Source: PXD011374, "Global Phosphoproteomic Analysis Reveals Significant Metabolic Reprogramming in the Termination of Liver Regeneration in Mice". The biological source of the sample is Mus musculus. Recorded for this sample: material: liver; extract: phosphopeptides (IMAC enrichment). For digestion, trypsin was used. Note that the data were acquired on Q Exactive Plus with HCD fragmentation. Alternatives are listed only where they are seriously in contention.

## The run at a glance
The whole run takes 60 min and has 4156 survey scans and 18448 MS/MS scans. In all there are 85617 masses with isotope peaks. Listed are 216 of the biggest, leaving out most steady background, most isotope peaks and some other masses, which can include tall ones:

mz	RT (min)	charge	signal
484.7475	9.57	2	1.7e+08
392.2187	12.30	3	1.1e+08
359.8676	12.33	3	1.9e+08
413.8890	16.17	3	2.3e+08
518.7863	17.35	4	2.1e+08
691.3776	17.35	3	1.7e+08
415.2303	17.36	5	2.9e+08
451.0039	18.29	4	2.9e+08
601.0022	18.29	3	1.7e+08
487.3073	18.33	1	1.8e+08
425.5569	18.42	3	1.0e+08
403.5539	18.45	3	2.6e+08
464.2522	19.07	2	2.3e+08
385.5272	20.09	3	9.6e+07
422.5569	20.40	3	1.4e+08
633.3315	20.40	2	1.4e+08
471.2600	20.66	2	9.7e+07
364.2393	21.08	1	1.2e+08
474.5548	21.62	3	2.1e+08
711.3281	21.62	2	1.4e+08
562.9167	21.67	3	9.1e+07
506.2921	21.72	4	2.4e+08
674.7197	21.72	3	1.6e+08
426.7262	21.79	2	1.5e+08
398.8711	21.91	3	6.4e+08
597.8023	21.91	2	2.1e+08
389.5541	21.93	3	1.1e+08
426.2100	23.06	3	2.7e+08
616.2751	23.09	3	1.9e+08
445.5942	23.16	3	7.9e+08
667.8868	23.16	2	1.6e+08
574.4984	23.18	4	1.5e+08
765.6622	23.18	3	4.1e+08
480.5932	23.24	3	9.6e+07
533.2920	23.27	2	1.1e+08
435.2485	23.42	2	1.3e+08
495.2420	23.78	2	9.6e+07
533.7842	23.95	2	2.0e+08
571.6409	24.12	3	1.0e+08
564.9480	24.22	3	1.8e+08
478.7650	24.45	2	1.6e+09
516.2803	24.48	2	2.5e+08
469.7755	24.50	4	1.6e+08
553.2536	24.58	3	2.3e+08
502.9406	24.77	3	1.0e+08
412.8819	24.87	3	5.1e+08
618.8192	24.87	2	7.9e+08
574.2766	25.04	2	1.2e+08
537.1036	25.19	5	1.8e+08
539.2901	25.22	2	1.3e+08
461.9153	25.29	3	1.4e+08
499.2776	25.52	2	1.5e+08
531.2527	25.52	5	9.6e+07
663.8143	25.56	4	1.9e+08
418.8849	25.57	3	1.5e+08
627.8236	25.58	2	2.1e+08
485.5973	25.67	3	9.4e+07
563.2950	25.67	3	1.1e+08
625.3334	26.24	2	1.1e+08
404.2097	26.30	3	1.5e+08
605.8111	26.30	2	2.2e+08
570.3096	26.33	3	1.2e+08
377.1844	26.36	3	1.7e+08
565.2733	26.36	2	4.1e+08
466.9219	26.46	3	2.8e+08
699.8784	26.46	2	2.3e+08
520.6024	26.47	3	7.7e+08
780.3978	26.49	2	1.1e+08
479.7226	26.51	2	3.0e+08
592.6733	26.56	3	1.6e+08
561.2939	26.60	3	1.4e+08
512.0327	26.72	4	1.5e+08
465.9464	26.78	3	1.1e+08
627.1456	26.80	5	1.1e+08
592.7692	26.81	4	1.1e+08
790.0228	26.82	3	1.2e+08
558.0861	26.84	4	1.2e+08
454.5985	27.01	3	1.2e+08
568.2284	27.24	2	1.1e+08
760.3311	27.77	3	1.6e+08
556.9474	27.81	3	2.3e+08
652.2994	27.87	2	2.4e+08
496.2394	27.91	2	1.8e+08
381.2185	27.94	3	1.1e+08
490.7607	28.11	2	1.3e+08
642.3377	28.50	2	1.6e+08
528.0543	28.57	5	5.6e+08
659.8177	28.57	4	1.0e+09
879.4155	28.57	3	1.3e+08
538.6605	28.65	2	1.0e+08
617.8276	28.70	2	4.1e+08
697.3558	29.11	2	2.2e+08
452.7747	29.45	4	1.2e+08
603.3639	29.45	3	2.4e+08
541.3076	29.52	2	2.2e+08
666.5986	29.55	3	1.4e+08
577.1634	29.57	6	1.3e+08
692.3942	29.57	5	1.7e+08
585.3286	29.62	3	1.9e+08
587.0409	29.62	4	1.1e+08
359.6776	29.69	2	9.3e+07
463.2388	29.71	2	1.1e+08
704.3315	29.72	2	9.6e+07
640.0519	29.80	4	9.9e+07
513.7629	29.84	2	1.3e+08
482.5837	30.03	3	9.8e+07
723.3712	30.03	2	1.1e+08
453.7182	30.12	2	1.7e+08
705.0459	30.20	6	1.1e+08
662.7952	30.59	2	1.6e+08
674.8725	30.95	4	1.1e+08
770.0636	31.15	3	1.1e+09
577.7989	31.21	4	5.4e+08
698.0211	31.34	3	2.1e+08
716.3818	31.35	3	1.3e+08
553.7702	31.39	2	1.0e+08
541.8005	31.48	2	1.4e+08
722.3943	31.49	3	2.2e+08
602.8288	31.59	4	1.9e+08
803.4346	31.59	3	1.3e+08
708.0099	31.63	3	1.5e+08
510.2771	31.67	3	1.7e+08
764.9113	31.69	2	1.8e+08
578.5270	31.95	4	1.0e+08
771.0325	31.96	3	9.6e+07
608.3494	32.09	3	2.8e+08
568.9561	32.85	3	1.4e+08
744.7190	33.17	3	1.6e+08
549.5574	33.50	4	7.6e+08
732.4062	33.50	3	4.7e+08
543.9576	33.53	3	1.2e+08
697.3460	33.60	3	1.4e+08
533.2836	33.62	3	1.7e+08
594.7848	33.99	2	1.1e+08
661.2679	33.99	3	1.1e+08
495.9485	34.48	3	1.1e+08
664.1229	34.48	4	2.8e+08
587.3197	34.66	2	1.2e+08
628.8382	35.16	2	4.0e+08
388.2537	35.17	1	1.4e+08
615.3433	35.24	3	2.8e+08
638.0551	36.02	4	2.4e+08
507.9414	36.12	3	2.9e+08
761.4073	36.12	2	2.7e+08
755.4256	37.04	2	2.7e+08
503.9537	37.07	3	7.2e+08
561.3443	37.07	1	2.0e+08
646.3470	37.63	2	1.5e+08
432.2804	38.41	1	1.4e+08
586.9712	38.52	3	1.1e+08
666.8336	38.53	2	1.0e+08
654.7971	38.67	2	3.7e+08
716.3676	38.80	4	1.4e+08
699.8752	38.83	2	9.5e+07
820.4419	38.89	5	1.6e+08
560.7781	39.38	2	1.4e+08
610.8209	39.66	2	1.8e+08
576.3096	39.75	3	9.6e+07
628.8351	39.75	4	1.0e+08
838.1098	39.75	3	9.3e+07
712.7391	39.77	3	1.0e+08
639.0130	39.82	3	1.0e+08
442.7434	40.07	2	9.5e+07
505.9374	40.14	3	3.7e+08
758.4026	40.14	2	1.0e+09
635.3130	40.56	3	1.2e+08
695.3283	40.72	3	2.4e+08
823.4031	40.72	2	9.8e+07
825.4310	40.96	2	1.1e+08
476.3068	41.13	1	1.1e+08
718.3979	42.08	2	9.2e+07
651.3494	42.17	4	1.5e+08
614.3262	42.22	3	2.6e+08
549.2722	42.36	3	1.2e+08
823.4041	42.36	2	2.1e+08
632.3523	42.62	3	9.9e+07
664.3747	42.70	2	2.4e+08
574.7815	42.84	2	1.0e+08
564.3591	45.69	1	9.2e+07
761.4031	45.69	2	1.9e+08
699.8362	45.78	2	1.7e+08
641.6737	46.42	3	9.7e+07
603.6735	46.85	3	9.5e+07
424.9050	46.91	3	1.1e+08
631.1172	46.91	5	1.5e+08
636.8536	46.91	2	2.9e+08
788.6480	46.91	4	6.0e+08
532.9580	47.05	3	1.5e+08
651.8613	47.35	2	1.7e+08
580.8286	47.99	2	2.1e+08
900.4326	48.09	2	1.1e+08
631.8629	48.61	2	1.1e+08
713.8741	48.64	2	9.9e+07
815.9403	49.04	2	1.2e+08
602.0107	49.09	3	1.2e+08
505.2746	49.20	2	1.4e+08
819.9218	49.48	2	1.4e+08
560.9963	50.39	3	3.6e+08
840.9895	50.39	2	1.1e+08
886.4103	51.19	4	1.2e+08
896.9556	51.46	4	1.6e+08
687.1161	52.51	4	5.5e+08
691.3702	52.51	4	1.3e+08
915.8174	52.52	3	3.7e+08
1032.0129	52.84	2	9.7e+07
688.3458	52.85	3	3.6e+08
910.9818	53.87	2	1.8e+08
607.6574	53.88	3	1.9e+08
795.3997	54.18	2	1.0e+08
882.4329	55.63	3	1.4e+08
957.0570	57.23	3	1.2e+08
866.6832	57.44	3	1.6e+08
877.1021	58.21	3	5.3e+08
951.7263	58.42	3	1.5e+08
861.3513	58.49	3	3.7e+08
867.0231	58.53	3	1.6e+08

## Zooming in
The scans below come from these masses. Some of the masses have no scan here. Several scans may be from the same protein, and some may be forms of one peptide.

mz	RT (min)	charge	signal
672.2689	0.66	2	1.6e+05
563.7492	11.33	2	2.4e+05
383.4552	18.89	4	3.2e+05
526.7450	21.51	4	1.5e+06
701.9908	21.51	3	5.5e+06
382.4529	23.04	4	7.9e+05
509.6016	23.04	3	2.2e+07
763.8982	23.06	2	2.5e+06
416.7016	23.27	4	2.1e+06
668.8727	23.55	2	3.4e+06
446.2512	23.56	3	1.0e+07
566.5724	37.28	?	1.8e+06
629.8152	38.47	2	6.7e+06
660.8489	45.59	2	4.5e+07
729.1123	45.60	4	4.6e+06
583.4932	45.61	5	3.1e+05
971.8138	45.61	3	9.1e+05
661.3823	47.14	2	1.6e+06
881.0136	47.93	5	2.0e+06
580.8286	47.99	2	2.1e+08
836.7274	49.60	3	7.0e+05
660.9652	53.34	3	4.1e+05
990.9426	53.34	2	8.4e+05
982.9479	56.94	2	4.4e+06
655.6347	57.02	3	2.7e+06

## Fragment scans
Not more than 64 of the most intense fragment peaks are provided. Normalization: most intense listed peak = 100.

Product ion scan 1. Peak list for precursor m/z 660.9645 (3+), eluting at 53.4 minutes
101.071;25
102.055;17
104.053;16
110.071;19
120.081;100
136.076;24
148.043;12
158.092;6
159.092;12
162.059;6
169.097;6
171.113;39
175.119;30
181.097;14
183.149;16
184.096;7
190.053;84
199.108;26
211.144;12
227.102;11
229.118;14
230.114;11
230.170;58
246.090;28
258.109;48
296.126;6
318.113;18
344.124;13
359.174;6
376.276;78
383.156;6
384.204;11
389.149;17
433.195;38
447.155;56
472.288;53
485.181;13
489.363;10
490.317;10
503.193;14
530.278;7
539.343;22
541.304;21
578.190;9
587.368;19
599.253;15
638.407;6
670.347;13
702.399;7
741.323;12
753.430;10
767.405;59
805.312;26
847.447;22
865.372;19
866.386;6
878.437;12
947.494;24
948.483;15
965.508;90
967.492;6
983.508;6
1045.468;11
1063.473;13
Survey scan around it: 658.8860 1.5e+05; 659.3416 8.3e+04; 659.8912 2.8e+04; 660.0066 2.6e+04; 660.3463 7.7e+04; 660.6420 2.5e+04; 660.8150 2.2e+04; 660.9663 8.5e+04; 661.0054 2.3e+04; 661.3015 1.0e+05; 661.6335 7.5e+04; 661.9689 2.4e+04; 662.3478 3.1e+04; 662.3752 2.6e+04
Annotation:
| m/z | ion |
|---|---|
| 175.12 | y1 +R |
| 472.29 | y4 +PVT |
| 433.20 | y7 2+ +PES[+79.9663] |
| 1063.47 | y9 +PT |
| 190.05 | b1 +[+42.0106]-M[+15.9949] |
| 318.11 | b2 +Q |
| 447.16 | b3 +E |
| 578.19 | b4 +M |
| 158.09 | y1-NH3 |
| 541.30 | y5-H3PO4 |
| 670.35 | y6-H3PO4 |
| 767.41 | y7-H3PO4 |
| 384.20 | y7-H3PO4 2+ |
| 965.51 | y9-H3PO4 |
| 1045.47 | y9-H2O |
| 383.16 | b3-CH4SO |
| 741.32 | b6-CH4SO |
| 162.06 | a1 |
| 171.11 | int PT-CO |
| 181.10 | int PT-H2O |
| 183.15 | int LP-CO |
| 199.11 | int PT |
| 211.14 | int LP |
| 227.10 | int PE |
| 230.11 | int QE-CO |
| 246.09 | int MN |
| 258.11 | int QE |
| 359.17 | int MNL |
| 389.15 | int QEM |
| 503.19 | int QEMN |
| 101.07 | immonium Q |
| 102.06 | immonium E |
| 104.05 | immonium M |
Rank 1: [+42.0106]-M[+15.9949]QEMNLLPTPES[+79.9663]PVTR
Confidence: very strong, 99%
Other contenders: none close
Source protein: 26S proteasome regulatory subunit 6A (Psmc3, O88685)

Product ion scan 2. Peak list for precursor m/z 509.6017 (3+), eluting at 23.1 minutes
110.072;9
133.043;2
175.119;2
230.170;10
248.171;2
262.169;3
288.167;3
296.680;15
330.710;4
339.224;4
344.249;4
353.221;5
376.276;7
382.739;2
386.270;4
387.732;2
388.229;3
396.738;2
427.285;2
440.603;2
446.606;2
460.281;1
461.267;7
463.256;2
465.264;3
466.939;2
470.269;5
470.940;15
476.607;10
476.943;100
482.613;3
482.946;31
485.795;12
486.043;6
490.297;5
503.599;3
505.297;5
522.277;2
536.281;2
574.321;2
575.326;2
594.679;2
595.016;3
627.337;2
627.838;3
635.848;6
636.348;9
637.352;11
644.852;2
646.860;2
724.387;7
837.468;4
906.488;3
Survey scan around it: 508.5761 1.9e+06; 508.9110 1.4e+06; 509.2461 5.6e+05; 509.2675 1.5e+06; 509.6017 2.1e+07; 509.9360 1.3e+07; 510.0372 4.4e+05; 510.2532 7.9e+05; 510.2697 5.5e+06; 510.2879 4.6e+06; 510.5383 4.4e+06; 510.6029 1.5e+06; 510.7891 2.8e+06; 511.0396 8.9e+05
Annotation:
| m/z | ion |
|---|---|
| 376.28 | y1 +K[+229.1629] |
| 637.35 | y3 +C[+57.0215]T |
| 724.39 | y4 +S |
| 837.47 | y5 +L |
| 386.27 | b1 +[+229.1629]-R |
| 262.17 | b2 2+ +H |
| 906.49 | y6-H3PO4 |
| 522.28 | y7-H3PO4 2+ |
| 296.68 | b3-H3PO4 2+ |
| 353.22 | b4-H3PO4 2+ |
| 396.74 | b5-H3PO4 2+ |
| 476.94 | precursor-H3PO4 3+ |
| 503.60 | precursor-H2O 3+ |
| 110.07 | immonium H |
| 133.04 | immonium C(cam) |
| 230.17 | intact tag |
Rank 1: [+229.1629]-RHS[+79.9663]LSC[+57.0215]TK[+229.1629]
Confidence: very strong, 99%
Other contenders: none close
Source protein: Huntingtin (Htt, P42859)

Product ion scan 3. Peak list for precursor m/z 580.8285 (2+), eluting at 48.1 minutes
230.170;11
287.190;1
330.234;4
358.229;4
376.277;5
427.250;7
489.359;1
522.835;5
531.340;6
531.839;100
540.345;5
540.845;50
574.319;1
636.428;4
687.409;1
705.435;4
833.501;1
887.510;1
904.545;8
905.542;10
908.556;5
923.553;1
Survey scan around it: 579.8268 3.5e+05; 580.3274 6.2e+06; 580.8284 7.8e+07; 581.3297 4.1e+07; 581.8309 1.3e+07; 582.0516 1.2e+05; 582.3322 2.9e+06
Annotation: none made
Rank 1: unknown

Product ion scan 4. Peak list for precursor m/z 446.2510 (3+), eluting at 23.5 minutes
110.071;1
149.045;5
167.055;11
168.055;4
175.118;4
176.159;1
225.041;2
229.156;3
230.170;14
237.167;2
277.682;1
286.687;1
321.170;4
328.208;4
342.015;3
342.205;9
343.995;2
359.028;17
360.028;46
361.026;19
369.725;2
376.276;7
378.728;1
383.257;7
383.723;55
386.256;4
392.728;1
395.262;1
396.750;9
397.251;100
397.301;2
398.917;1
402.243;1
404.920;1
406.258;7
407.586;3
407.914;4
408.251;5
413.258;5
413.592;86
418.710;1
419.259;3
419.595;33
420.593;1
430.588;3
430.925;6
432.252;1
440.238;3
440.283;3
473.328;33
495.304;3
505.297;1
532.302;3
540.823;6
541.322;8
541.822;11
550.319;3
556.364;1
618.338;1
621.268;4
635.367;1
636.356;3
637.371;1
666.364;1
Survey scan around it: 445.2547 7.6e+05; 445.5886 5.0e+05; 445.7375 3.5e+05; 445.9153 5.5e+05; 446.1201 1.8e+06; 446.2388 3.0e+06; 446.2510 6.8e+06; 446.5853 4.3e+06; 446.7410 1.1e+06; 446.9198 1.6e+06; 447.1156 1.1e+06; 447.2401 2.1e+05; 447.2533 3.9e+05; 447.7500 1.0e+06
Annotation:
| m/z | ion |
|---|---|
| 376.28 | y1 +K[+229.1629] |
| 473.33 | y2 +P |
| 237.17 | y2 2+ |
| 229.16 | b2 2+ +[+229.1629]-AR |
| 277.68 | b3 2+ +P |
| 342.21 | b4 2+ +E |
| 556.36 | y3-H3PO4 |
| 440.28 | b2-NH3 |
| 383.72 | b5-H3PO4 2+ |
| 432.25 | b6-H3PO4 2+ |
| 413.59 | precursor-H3PO4 3+ |
| 230.17 | intact tag |
Rank 1: [+229.1629]-ARPET[+79.9663]PK[+229.1629]
Confidence: strong, 95%
Other contenders: none close
Source protein: Nipped-B-like protein (Nipbl, Q6KCD5)

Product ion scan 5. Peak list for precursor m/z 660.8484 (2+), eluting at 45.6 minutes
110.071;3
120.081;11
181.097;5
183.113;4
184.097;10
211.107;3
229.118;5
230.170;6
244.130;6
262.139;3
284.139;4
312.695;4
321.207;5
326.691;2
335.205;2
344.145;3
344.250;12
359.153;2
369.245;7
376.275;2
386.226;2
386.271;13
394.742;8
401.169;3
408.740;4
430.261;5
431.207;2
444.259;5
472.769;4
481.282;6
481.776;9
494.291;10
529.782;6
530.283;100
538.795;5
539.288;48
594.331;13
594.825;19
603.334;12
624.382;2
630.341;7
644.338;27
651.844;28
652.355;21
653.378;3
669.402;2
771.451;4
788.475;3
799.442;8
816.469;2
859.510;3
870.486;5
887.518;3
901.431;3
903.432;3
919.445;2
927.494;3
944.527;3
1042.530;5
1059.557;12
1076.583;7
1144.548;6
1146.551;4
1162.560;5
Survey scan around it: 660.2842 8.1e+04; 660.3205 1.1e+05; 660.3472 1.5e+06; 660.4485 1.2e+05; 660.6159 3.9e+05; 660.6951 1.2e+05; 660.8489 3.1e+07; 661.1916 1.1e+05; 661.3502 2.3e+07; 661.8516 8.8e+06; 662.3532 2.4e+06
Annotation: none made
Rank 1: unknown

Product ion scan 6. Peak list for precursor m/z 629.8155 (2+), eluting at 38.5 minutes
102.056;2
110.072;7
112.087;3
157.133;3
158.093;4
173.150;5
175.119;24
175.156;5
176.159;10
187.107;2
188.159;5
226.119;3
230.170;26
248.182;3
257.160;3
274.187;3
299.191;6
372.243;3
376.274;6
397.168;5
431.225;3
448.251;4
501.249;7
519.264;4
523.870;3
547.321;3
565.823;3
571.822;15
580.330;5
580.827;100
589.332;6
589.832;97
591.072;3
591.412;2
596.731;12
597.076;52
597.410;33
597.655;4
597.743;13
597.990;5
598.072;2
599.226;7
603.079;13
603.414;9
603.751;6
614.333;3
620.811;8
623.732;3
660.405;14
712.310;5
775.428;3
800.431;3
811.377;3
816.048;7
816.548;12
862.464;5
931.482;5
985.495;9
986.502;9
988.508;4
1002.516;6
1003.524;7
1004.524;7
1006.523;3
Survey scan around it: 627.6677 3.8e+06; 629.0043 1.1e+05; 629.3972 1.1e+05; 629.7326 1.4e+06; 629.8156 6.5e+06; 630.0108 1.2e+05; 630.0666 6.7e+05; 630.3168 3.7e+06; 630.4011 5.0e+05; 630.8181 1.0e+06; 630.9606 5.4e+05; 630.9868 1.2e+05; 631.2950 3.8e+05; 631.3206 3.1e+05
Annotation:
| m/z | ion |
|---|---|
| 175.12 | y1 +R |
| 274.19 | y2 +V |
| 448.25 | y4 +SS |
| 547.32 | y5 +V |
| 660.41 | y6 +I |
| 775.43 | y7 +D |
| 862.46 | y8 +S |
| 397.17 | b1 +[+229.1629]-S[+79.9663] |
| 599.23 | b3 +SD |
| 712.31 | b4 +I |
| 811.38 | b5 +V |
| 158.09 | y1-NH3 |
| 257.16 | y2-NH3 |
| 431.23 | y4-NH3 |
| 501.25 | b3-H3PO4 |
| 614.33 | b4-H3PO4 |
| 800.43 | b6-H3PO4 |
| 580.83 | precursor-H3PO4 2+ |
| 620.81 | precursor-H2O 2+ |
| 112.09 | immonium R-NH3 |
| 230.17 | intact tag |
Rank 1: [+229.1629]-S[+79.9663]SDIVSSVR
Confidence: very strong, 99%
Other contenders: none close
Source protein: GTPase-activating protein and VPS9 domain-containing protein 1 (Gapvd1, Q6PAR5)

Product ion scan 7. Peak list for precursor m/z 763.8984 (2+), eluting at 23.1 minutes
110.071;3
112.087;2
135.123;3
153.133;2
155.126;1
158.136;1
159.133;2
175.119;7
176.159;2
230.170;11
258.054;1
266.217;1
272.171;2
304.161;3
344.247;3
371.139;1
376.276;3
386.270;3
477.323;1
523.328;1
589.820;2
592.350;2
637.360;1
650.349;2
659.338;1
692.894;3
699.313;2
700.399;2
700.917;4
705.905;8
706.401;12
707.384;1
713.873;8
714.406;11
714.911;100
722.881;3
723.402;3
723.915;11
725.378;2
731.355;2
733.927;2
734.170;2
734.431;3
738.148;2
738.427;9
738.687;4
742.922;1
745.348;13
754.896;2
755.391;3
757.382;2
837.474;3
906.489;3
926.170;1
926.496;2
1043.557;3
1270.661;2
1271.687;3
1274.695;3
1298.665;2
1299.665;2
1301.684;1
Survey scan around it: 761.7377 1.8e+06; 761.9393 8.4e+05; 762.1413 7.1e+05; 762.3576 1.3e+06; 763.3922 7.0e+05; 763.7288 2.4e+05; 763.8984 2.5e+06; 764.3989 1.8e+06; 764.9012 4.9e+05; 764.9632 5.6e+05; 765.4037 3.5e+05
Same neutral mass as scan 2, at another charge and at about the same time. Shared peaks include scan 2's b1, y1, y3 and y5.
Annotation:
| m/z | ion |
|---|---|
| 376.28 | y1 +K[+229.1629] |
| 477.32 | y2 +T |
| 637.36 | y3 +C[+57.0215] |
| 837.47 | y5 +LS |
| 386.27 | b1 +[+229.1629]-R |
| 523.33 | b2 +H |
| 906.49 | y6-H3PO4 |
| 1043.56 | y7-H3PO4 |
| 592.35 | b3-H3PO4 |
| 714.91 | precursor-H3PO4 2+ |
| 754.90 | precursor-H2O 2+ |
| 755.39 | precursor-NH3 2+ |
| 110.07 | immonium H |
| 112.09 | immonium R-NH3 |
| 230.17 | intact tag |
Rank 1: [+229.1629]-RHS[+79.9663]LSC[+57.0215]TK[+229.1629]
Confidence: strong, 90%
Other contenders: [+229.1629]-RHSLS[+79.9663]C[+57.0215]TK[+229.1629] - very weak, 5%
The site of the modification is ambiguous.
Source protein: Huntingtin (Htt, P42859)

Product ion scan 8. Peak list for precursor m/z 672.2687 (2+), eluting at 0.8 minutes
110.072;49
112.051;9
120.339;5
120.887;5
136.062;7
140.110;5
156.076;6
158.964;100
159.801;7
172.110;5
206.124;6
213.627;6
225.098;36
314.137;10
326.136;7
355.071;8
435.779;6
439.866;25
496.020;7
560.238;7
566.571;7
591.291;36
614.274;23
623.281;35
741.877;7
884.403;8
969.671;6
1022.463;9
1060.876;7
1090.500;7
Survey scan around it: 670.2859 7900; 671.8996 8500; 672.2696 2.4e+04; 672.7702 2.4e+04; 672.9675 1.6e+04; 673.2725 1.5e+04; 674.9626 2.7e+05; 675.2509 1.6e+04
Annotation: none made
Rank 1: no confident match

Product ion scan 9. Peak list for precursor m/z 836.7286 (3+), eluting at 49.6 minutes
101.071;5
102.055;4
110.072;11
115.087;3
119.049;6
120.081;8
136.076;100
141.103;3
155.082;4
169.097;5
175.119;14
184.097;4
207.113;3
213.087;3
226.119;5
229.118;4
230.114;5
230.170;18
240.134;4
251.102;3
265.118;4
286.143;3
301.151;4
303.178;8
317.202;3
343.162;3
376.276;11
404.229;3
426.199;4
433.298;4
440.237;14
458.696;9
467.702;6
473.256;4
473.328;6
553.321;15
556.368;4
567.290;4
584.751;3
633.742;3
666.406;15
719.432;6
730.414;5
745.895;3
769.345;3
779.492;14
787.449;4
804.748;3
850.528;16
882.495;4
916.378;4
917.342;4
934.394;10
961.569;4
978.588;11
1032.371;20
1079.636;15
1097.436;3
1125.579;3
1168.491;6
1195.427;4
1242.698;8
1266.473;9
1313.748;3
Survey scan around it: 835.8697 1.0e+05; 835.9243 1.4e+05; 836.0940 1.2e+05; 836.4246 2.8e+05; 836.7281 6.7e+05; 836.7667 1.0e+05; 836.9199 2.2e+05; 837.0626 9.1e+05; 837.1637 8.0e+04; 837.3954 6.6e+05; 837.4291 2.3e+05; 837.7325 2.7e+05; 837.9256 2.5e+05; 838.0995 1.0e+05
Annotation:
| m/z | ion |
|---|---|
| 175.12 | y1 +R |
| 303.18 | y2 +Q |
| 440.24 | y3 +H |
| 553.32 | y4 +L |
| 666.41 | y5 +L |
| 779.49 | y6 +L |
| 850.53 | y7 +A |
| 978.59 | y8 +Q |
| 1079.64 | y9 +T |
| 1242.70 | y10 +Y |
| 1313.75 | y11 +A |
| 317.20 | b1 +[+229.1629]-S |
| 404.23 | b2 +S |
| 917.34 | b7 |
| 1032.37 | b8 +D |
| 1195.43 | b9 +Y |
| 1266.47 | b10 +A |
| 961.57 | y8-NH3 |
| 473.26 | b3-H3PO4 |
| 934.39 | b8-H3PO4 |
| 1168.49 | b10-H3PO4 |
| 230.11 | int TQ |
| 265.12 | int YT |
| 301.15 | int TQA |
| 101.07 | immonium Q |
| 110.07 | immonium H |
| 136.08 | immonium Y |
| 230.17 | intact tag |
Rank 1: [+229.1629]-SSS[+79.9663]SGSDDYAYTQALLLHQR
Confidence: weak, 40%
Other contenders: [+229.1629]-SSSS[+79.9663]GSDDYAYTQALLLHQR - very weak, 25%; [+229.1629]-SSSSGS[+79.9663]DDYAYTQALLLHQR - very weak, 25%; [+229.1629]-SS[+79.9663]SSGSDDYAYTQALLLHQR - very weak, 10%
The site of the modification is ambiguous.
Source protein: TGF-beta-activated kinase 1 and MAP3K7-binding protein 3 (Tab3, Q571K4)

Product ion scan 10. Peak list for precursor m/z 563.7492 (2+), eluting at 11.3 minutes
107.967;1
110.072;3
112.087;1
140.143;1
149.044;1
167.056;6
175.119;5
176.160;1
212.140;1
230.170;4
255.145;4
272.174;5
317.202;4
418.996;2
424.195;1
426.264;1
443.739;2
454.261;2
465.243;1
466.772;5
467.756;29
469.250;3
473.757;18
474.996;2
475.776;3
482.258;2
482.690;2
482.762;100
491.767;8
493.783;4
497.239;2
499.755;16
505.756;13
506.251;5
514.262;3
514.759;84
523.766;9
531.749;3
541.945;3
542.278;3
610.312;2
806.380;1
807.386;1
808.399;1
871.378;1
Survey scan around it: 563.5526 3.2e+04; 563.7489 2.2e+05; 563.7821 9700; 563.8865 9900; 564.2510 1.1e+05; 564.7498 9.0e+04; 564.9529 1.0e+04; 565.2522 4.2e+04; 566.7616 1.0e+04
Annotation:
| m/z | ion |
|---|---|
| 175.12 | y1 +R |
| 272.17 | y2 +P |
| 317.20 | b1 +[+229.1629]-S |
| 454.26 | b2 +H |
| 255.15 | y2-NH3 |
| 610.31 | b4-H3PO4 |
| 426.26 | a2 |
| 514.76 | precursor-H3PO4 2+ |
| 531.75 | precursor-CH4SO 2+ |
| 110.07 | immonium H |
| 112.09 | immonium R-NH3 |
| 230.17 | intact tag |
Rank 1: [+229.1629]-SHS[+79.9663]SM[+15.9949]PR
Confidence: weak, 55%
Other contenders: [+229.1629]-SHSS[+79.9663]M[+15.9949]PR - weak, 45%
The site of the modification is ambiguous.
Source protein: Death-associated protein kinase 3 (Dapk3, O54784)

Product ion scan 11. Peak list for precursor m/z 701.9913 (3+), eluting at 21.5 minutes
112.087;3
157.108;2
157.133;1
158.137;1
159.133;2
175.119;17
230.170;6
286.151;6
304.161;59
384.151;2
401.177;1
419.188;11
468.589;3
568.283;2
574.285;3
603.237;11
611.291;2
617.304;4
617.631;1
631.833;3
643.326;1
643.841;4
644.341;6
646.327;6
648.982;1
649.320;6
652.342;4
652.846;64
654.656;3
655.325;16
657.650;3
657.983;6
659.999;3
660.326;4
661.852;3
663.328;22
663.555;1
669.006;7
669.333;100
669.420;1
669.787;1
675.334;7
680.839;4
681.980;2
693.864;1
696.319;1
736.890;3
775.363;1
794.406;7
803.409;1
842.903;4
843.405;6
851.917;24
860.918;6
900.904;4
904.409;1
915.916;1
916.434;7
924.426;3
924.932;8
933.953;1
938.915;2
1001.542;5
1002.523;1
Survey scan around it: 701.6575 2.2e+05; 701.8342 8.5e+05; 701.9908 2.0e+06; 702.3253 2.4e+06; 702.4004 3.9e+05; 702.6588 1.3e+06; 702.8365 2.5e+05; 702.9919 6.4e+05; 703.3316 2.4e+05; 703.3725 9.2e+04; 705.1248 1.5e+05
Annotation:
| m/z | ion |
|---|---|
| 175.12 | y1 +R |
| 304.16 | y2 +E |
| 419.19 | y3 +D |
| 646.33 | b4 |
| 775.36 | b5 +E |
| 843.41 | b10 2+ |
| 900.90 | b11 2+ +D |
| 157.11 | y1-H2O |
| 286.15 | y2-H2O |
| 401.18 | y3-H2O |
| 603.24 | y5-H3PO4 |
| 680.84 | y9-H3PO4 2+ |
| 693.86 | b8-NH3 2+ |
| 736.89 | b9-H3PO4 2+ |
| 794.41 | b10-H3PO4 2+ |
| 851.92 | b11-H3PO4 2+ |
| 916.43 | b12-H3PO4 2+ |
| 669.33 | precursor-H3PO4 3+ |
| 696.32 | precursor-NH3 3+ |
| 112.09 | immonium R-NH3 |
| 230.17 | intact tag |
Rank 1: [+229.1629]-GETEERK[+229.1629]DS[+79.9663]DDER
Confidence: very strong, 99%
Other contenders: none close
Source protein: GTPase-activating protein and VPS9 domain-containing protein 1 (Gapvd1, Q6PAR5)

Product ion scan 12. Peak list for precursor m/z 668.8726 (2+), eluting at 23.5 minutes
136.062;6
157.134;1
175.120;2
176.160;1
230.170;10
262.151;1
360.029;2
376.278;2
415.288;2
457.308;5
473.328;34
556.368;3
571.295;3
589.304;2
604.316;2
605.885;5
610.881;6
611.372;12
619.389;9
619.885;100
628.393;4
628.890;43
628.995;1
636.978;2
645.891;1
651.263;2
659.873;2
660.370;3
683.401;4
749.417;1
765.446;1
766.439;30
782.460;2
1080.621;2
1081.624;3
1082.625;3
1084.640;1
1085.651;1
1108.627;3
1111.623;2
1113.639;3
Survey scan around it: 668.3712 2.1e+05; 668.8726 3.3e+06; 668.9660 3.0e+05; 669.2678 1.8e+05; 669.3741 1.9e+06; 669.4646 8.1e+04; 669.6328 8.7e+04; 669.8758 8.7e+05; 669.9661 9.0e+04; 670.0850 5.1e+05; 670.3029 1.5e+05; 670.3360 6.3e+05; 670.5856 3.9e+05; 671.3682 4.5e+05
Annotation:
| m/z | ion |
|---|---|
| 376.28 | y1 +K[+229.1629] |
| 473.33 | y2 +P |
| 457.31 | b2 +[+229.1629]-AR |
| 683.40 | b4 +PE |
| 556.37 | y3-H3PO4 |
| 782.46 | y5-H3PO4 |
| 766.44 | b5-H3PO4 |
| 619.89 | precursor-H3PO4 2+ |
| 659.87 | precursor-H2O 2+ |
| 660.37 | precursor-NH3 2+ |
| 230.17 | intact tag |
Rank 1: [+229.1629]-ARPET[+79.9663]PK[+229.1629]
Confidence: strong, 95%
Other contenders: none close
Source protein: Nipped-B-like protein (Nipbl, Q6KCD5)

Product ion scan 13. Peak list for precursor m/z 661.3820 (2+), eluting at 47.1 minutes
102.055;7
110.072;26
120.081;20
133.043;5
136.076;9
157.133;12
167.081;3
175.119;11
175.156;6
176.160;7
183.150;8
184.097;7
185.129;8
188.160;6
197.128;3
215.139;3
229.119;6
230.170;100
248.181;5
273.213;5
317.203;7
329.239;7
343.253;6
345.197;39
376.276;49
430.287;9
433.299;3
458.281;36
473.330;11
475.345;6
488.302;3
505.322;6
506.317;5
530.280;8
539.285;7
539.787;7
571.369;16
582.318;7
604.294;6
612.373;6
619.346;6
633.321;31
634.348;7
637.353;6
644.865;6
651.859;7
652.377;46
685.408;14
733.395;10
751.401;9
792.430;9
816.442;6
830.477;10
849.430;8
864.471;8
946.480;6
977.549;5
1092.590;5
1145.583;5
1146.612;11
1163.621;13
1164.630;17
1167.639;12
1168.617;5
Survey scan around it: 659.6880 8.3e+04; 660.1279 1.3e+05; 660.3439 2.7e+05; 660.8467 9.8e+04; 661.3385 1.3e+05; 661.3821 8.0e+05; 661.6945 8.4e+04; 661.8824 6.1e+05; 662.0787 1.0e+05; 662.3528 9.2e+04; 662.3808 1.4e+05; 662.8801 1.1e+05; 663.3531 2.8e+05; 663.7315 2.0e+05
Annotation:
| m/z | ion |
|---|---|
| 376.28 | y1 +K[+229.1629] |
| 473.33 | y2 +P |
| 685.41 | y4 +PD |
| 816.44 | y5 +M |
| 343.25 | b1 +[+229.1629]-L |
| 506.32 | b2 +Y |
| 637.35 | b3 +M |
| 849.43 | b5 +PD |
| 946.48 | b6 +P |
| 488.30 | b2-H2O |
| 619.35 | b3-H2O |
| 652.38 | precursor-H2O 2+ |
| 136.08 | immonium Y |
| 230.17 | intact tag |
Rank 1: [+229.1629]-LYMPDPK[+229.1629]
Confidence: weak, 45%
Other contenders: none close
Source protein: Isoform DON-1M of Pro-neuregulin-2, membrane-bound isoform (Nrg2, P56974-2) (or a close relative), if the peptide is right

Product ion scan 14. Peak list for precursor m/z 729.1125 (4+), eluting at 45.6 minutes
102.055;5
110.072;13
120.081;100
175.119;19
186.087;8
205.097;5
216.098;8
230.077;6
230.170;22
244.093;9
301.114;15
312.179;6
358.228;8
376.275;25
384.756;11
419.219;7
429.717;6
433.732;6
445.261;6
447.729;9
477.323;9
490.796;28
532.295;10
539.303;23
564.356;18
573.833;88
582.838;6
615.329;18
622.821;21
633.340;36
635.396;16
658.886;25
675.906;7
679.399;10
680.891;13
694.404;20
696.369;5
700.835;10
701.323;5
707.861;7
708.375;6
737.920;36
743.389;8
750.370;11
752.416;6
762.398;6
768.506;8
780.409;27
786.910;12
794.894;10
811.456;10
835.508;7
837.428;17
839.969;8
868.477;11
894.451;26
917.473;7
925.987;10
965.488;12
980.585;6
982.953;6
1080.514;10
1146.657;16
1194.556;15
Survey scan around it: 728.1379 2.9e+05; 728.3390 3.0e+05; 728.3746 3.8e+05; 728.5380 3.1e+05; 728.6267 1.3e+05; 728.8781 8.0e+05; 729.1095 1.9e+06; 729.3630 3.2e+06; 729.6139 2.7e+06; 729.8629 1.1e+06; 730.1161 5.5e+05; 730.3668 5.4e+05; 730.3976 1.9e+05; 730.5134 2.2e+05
Annotation:
| m/z | ion |
|---|---|
| 175.12 | y1 +R |
| 312.18 | y2 +H |
| 768.51 | y4 +K[+229.1629]V |
| 384.76 | y4 2+ |
| 980.59 | y6 +PD |
| 490.80 | y6 2+ |
| 622.82 | y8 2+ +PS[+79.9663] |
| 743.39 | y11 2+ +AGI |
| 786.91 | y12 2+ +S |
| 917.47 | y15 2+ +GGF |
| 358.23 | b1 +[+229.1629]-Q |
| 445.26 | b2 +S |
| 532.30 | b3 +S |
| 633.34 | b4 +T |
| 780.41 | b5 +F |
| 837.43 | b6 +G |
| 894.45 | b7 +G |
| 965.49 | b8 +A |
| 1080.51 | b9 +D |
| 1194.56 | b11 +GG |
| 1146.66 | y8-H3PO4 |
| 573.83 | y8-H3PO4 2+ |
| 658.89 | y10-H3PO4 2+ |
| 694.40 | y11-H3PO4 2+ |
| 737.92 | y12-H3PO4 2+ |
| 811.46 | y13-H3PO4 2+ |
| 839.97 | y14-H3PO4 2+ |
| 868.48 | y15-H3PO4 2+ |
| 925.99 | y16-H3PO4 2+ |
| 615.33 | b4-H2O |
| 762.40 | b5-H2O |
| 752.42 | a5 |
| 186.09 | int GGA |
| 205.10 | int FG |
| 216.10 | int SAG |
| 230.08 | int DGG |
| 244.09 | int GAD |
| 301.11 | int GGAD |
| 110.07 | immonium H |
| 120.08 | immonium F |
| 230.17 | intact tag |
Rank 1: [+229.1629]-QSSTFGGADGGFSAGIPS[+79.9663]PDK[+229.1629]VHR
Confidence: very strong, 99%
Other contenders: none close
Source protein: UV radiation resistance-associated protein (Uvrag, Q8K245)

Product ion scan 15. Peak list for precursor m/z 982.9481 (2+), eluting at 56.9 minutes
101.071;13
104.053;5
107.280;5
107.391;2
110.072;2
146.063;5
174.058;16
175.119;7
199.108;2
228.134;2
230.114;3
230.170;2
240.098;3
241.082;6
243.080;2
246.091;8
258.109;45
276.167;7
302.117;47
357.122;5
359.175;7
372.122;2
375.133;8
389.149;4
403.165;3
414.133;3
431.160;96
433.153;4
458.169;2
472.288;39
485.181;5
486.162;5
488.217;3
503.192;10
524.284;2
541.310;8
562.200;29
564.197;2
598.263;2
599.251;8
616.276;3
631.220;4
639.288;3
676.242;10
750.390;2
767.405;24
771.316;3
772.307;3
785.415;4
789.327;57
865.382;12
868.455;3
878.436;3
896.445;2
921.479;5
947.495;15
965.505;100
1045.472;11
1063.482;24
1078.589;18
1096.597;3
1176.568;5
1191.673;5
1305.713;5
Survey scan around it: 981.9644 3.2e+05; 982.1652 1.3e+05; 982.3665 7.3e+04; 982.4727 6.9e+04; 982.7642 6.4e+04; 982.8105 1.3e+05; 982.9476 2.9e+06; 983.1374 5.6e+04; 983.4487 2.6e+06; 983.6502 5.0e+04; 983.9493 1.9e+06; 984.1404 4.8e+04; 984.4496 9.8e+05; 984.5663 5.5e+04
Against scan 1, the neutral mass is about 15.99 Da lighter. The peaks in common include that scan's y1, y4 and y9. Moved by the same mass: that scan's b1 to 174.06, b2 to 302.12, b3 to 431.16, b4 to 562.20.
Annotation:
| m/z | ion |
|---|---|
| 175.12 | y1 +R |
| 276.17 | y2 +T |
| 472.29 | y4 +PV |
| 639.29 | y5 +S[+79.9663] |
| 865.38 | y7 +PE |
| 1063.48 | y9 +PT |
| 1176.57 | y10 +L |
| 174.06 | b1 +[+42.0106]-M |
| 302.12 | b2 +Q |
| 431.16 | b3 +E |
| 562.20 | b4 +M |
| 676.24 | b5 +N |
| 789.33 | b6 +L |
| 541.31 | y5-H3PO4 |
| 767.41 | y7-H3PO4 |
| 868.46 | y8-H3PO4 |
| 965.51 | y9-H3PO4 |
| 1045.47 | y9-H2O |
| 1078.59 | y10-H3PO4 |
| 1191.67 | y11-H3PO4 |
| 1305.71 | y12-H3PO4 |
| 414.13 | b3-NH3 |
| 771.32 | b6-H2O |
| 772.31 | b6-NH3 |
| 146.06 | a1 |
| 403.17 | a3 |
| 199.11 | int PT |
| 228.13 | int NL |
| 230.11 | int QE-CO |
| 240.10 | int QE-H2O |
| 246.09 | int MN |
| 258.11 | int QE |
| 357.12 | int EMN-H2O |
| 359.18 | int MNL |
| 375.13 | int EMN |
| 389.15 | int QEM |
| 488.22 | int EMNL |
| 503.19 | int QEMN |
| 101.07 | immonium Q |
| 104.05 | immonium M |
Rank 1: [+42.0106]-MQEMNLLPTPES[+79.9663]PVTR
Confidence: very strong, 99%
Other contenders: none close
Source protein: 26S proteasome regulatory subunit 6A (Psmc3, O88685)

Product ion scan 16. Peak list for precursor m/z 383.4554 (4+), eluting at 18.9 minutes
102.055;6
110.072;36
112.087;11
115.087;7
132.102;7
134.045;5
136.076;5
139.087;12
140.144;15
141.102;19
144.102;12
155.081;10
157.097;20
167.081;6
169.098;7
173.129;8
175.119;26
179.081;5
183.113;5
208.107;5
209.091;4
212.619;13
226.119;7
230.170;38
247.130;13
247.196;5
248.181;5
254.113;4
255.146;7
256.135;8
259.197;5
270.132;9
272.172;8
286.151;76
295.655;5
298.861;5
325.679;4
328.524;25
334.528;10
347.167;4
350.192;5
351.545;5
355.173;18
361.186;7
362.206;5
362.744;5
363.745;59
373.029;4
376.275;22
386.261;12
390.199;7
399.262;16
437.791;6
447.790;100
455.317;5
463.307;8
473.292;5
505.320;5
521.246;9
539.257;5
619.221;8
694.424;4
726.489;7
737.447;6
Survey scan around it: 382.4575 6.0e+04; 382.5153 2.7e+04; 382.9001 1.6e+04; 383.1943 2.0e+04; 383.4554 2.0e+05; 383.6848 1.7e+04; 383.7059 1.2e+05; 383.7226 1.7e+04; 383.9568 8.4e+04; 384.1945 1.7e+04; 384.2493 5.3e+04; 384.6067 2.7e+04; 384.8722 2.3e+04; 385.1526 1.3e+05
Annotation: none made
Rank 1: no peptide assigned

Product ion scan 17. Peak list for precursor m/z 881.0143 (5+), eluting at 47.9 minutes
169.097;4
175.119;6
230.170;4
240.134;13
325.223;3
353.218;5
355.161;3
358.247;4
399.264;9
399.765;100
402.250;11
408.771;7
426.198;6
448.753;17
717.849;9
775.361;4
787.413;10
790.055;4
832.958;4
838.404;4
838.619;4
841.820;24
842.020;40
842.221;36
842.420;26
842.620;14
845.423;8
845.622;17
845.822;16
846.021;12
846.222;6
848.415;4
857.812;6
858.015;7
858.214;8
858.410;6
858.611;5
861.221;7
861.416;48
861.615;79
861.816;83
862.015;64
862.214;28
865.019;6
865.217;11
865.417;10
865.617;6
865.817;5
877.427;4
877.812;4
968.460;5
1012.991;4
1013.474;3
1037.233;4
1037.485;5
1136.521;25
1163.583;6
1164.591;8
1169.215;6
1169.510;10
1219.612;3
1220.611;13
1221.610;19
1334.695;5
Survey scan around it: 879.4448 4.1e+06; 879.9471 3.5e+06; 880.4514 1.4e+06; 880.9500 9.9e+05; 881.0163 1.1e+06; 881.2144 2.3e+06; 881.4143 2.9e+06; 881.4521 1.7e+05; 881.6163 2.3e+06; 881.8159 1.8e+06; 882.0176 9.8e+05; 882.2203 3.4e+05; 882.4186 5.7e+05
Annotation: none made
Rank 1: none found

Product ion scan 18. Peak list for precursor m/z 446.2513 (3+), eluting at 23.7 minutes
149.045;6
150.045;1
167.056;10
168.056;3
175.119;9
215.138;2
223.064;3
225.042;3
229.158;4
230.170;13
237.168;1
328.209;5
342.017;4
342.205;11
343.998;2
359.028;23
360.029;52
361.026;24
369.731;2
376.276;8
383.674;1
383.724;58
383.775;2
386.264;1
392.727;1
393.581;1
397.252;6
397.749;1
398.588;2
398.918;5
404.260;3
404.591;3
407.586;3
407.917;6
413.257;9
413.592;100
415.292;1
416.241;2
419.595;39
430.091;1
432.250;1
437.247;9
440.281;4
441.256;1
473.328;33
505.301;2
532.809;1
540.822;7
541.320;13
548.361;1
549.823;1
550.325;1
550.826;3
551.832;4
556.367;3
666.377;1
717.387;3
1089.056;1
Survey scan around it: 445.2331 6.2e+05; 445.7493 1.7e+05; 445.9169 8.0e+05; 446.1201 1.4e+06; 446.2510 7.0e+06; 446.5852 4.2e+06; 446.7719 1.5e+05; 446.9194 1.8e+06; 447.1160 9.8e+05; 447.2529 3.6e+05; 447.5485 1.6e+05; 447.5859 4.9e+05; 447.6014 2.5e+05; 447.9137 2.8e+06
The same precursor as scan 4 and at about the same time. Shared peaks include scan 4's b2 2+, b4 2+, y1, y2 and y2 2+.
Annotation:
| m/z | ion |
|---|---|
| 376.28 | y1 +K[+229.1629] |
| 473.33 | y2 +P |
| 237.17 | y2 2+ |
| 229.16 | b2 2+ +[+229.1629]-AR |
| 342.21 | b4 2+ +PE |
| 556.37 | y3-H3PO4 |
| 440.28 | b2-NH3 |
| 666.38 | b4-NH3 |
| 383.72 | b5-H3PO4 2+ |
| 432.25 | b6-H3PO4 2+ |
| 413.59 | precursor-H3PO4 3+ |
| 230.17 | intact tag |
Rank 1: [+229.1629]-ARPET[+79.9663]PK[+229.1629]
Confidence: strong, 95%
Other contenders: none close
Source protein: Nipped-B-like protein (Nipbl, Q6KCD5)

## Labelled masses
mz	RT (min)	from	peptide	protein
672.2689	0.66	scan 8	not assigned	-
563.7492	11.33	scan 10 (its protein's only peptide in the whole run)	[+229.1629]-SHS[+79.9663]SM[+15.9949]PR (site uncertain)	Dapk3 (rests on one peptide)
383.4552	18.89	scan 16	not assigned	-
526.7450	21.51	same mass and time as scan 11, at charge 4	[+229.1629]-GETEERK[+229.1629]DS[+79.9663]DDER	Gapvd1
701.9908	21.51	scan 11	[+229.1629]-GETEERK[+229.1629]DS[+79.9663]DDER	Gapvd1
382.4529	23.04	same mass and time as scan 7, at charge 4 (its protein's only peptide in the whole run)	[+229.1629]-RHS[+79.9663]LSC[+57.0215]TK[+229.1629] (site uncertain)	Htt (rests on one peptide)
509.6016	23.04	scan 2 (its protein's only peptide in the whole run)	[+229.1629]-RHS[+79.9663]LSC[+57.0215]TK[+229.1629]	Htt (rests on one peptide)
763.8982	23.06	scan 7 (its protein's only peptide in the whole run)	[+229.1629]-RHS[+79.9663]LSC[+57.0215]TK[+229.1629] (site uncertain)	Htt (rests on one peptide)
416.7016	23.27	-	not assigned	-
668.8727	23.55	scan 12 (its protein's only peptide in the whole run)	[+229.1629]-ARPET[+79.9663]PK[+229.1629]	Nipbl (rests on one peptide)
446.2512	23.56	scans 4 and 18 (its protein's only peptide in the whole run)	[+229.1629]-ARPET[+79.9663]PK[+229.1629]	Nipbl (rests on one peptide)
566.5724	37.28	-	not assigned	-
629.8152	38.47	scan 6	[+229.1629]-S[+79.9663]SDIVSSVR	Gapvd1
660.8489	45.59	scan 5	not assigned	-
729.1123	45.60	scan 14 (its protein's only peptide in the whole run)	[+229.1629]-QSSTFGGADGGFSAGIPS[+79.9663]PDK[+229.1629]VHR	Uvrag (rests on one peptide)
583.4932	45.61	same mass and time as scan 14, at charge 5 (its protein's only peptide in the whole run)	[+229.1629]-QSSTFGGADGGFSAGIPS[+79.9663]PDK[+229.1629]VHR	Uvrag (rests on one peptide)
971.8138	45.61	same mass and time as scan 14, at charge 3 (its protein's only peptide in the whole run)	[+229.1629]-QSSTFGGADGGFSAGIPS[+79.9663]PDK[+229.1629]VHR	Uvrag (rests on one peptide)
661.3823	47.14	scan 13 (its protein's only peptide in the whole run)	[+229.1629]-LYMPDPK[+229.1629] (only a guess)	Nrg2 (or a close relative), if the peptide is right (rests on one peptide)
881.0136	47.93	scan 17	not assigned	-
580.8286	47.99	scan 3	not assigned	-
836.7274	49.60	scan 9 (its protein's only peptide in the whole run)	[+229.1629]-SSS[+79.9663]SGSDDYAYTQALLLHQR (site uncertain)	Tab3 (rests on one peptide)
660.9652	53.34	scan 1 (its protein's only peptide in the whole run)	[+42.0106]-M[+15.9949]QEMNLLPTPES[+79.9663]PVTR	Psmc3 (rests on one peptide)
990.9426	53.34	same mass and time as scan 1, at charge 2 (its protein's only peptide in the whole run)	[+42.0106]-M[+15.9949]QEMNLLPTPES[+79.9663]PVTR	Psmc3 (rests on one peptide)
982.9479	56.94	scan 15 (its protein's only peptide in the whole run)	[+42.0106]-MQEMNLLPTPES[+79.9663]PVTR	Psmc3 (rests on one peptide)
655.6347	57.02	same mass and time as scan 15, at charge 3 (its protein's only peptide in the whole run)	[+42.0106]-MQEMNLLPTPES[+79.9663]PVTR	Psmc3 (rests on one peptide)

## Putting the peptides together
- Scans 6 and 11: 2 peptides of GTPase-activating protein and VPS9 domain-containing protein 1 (Gapvd1, Q6PAR5). These scans cover residues 902-910 and 956-968 of its 1458 residues.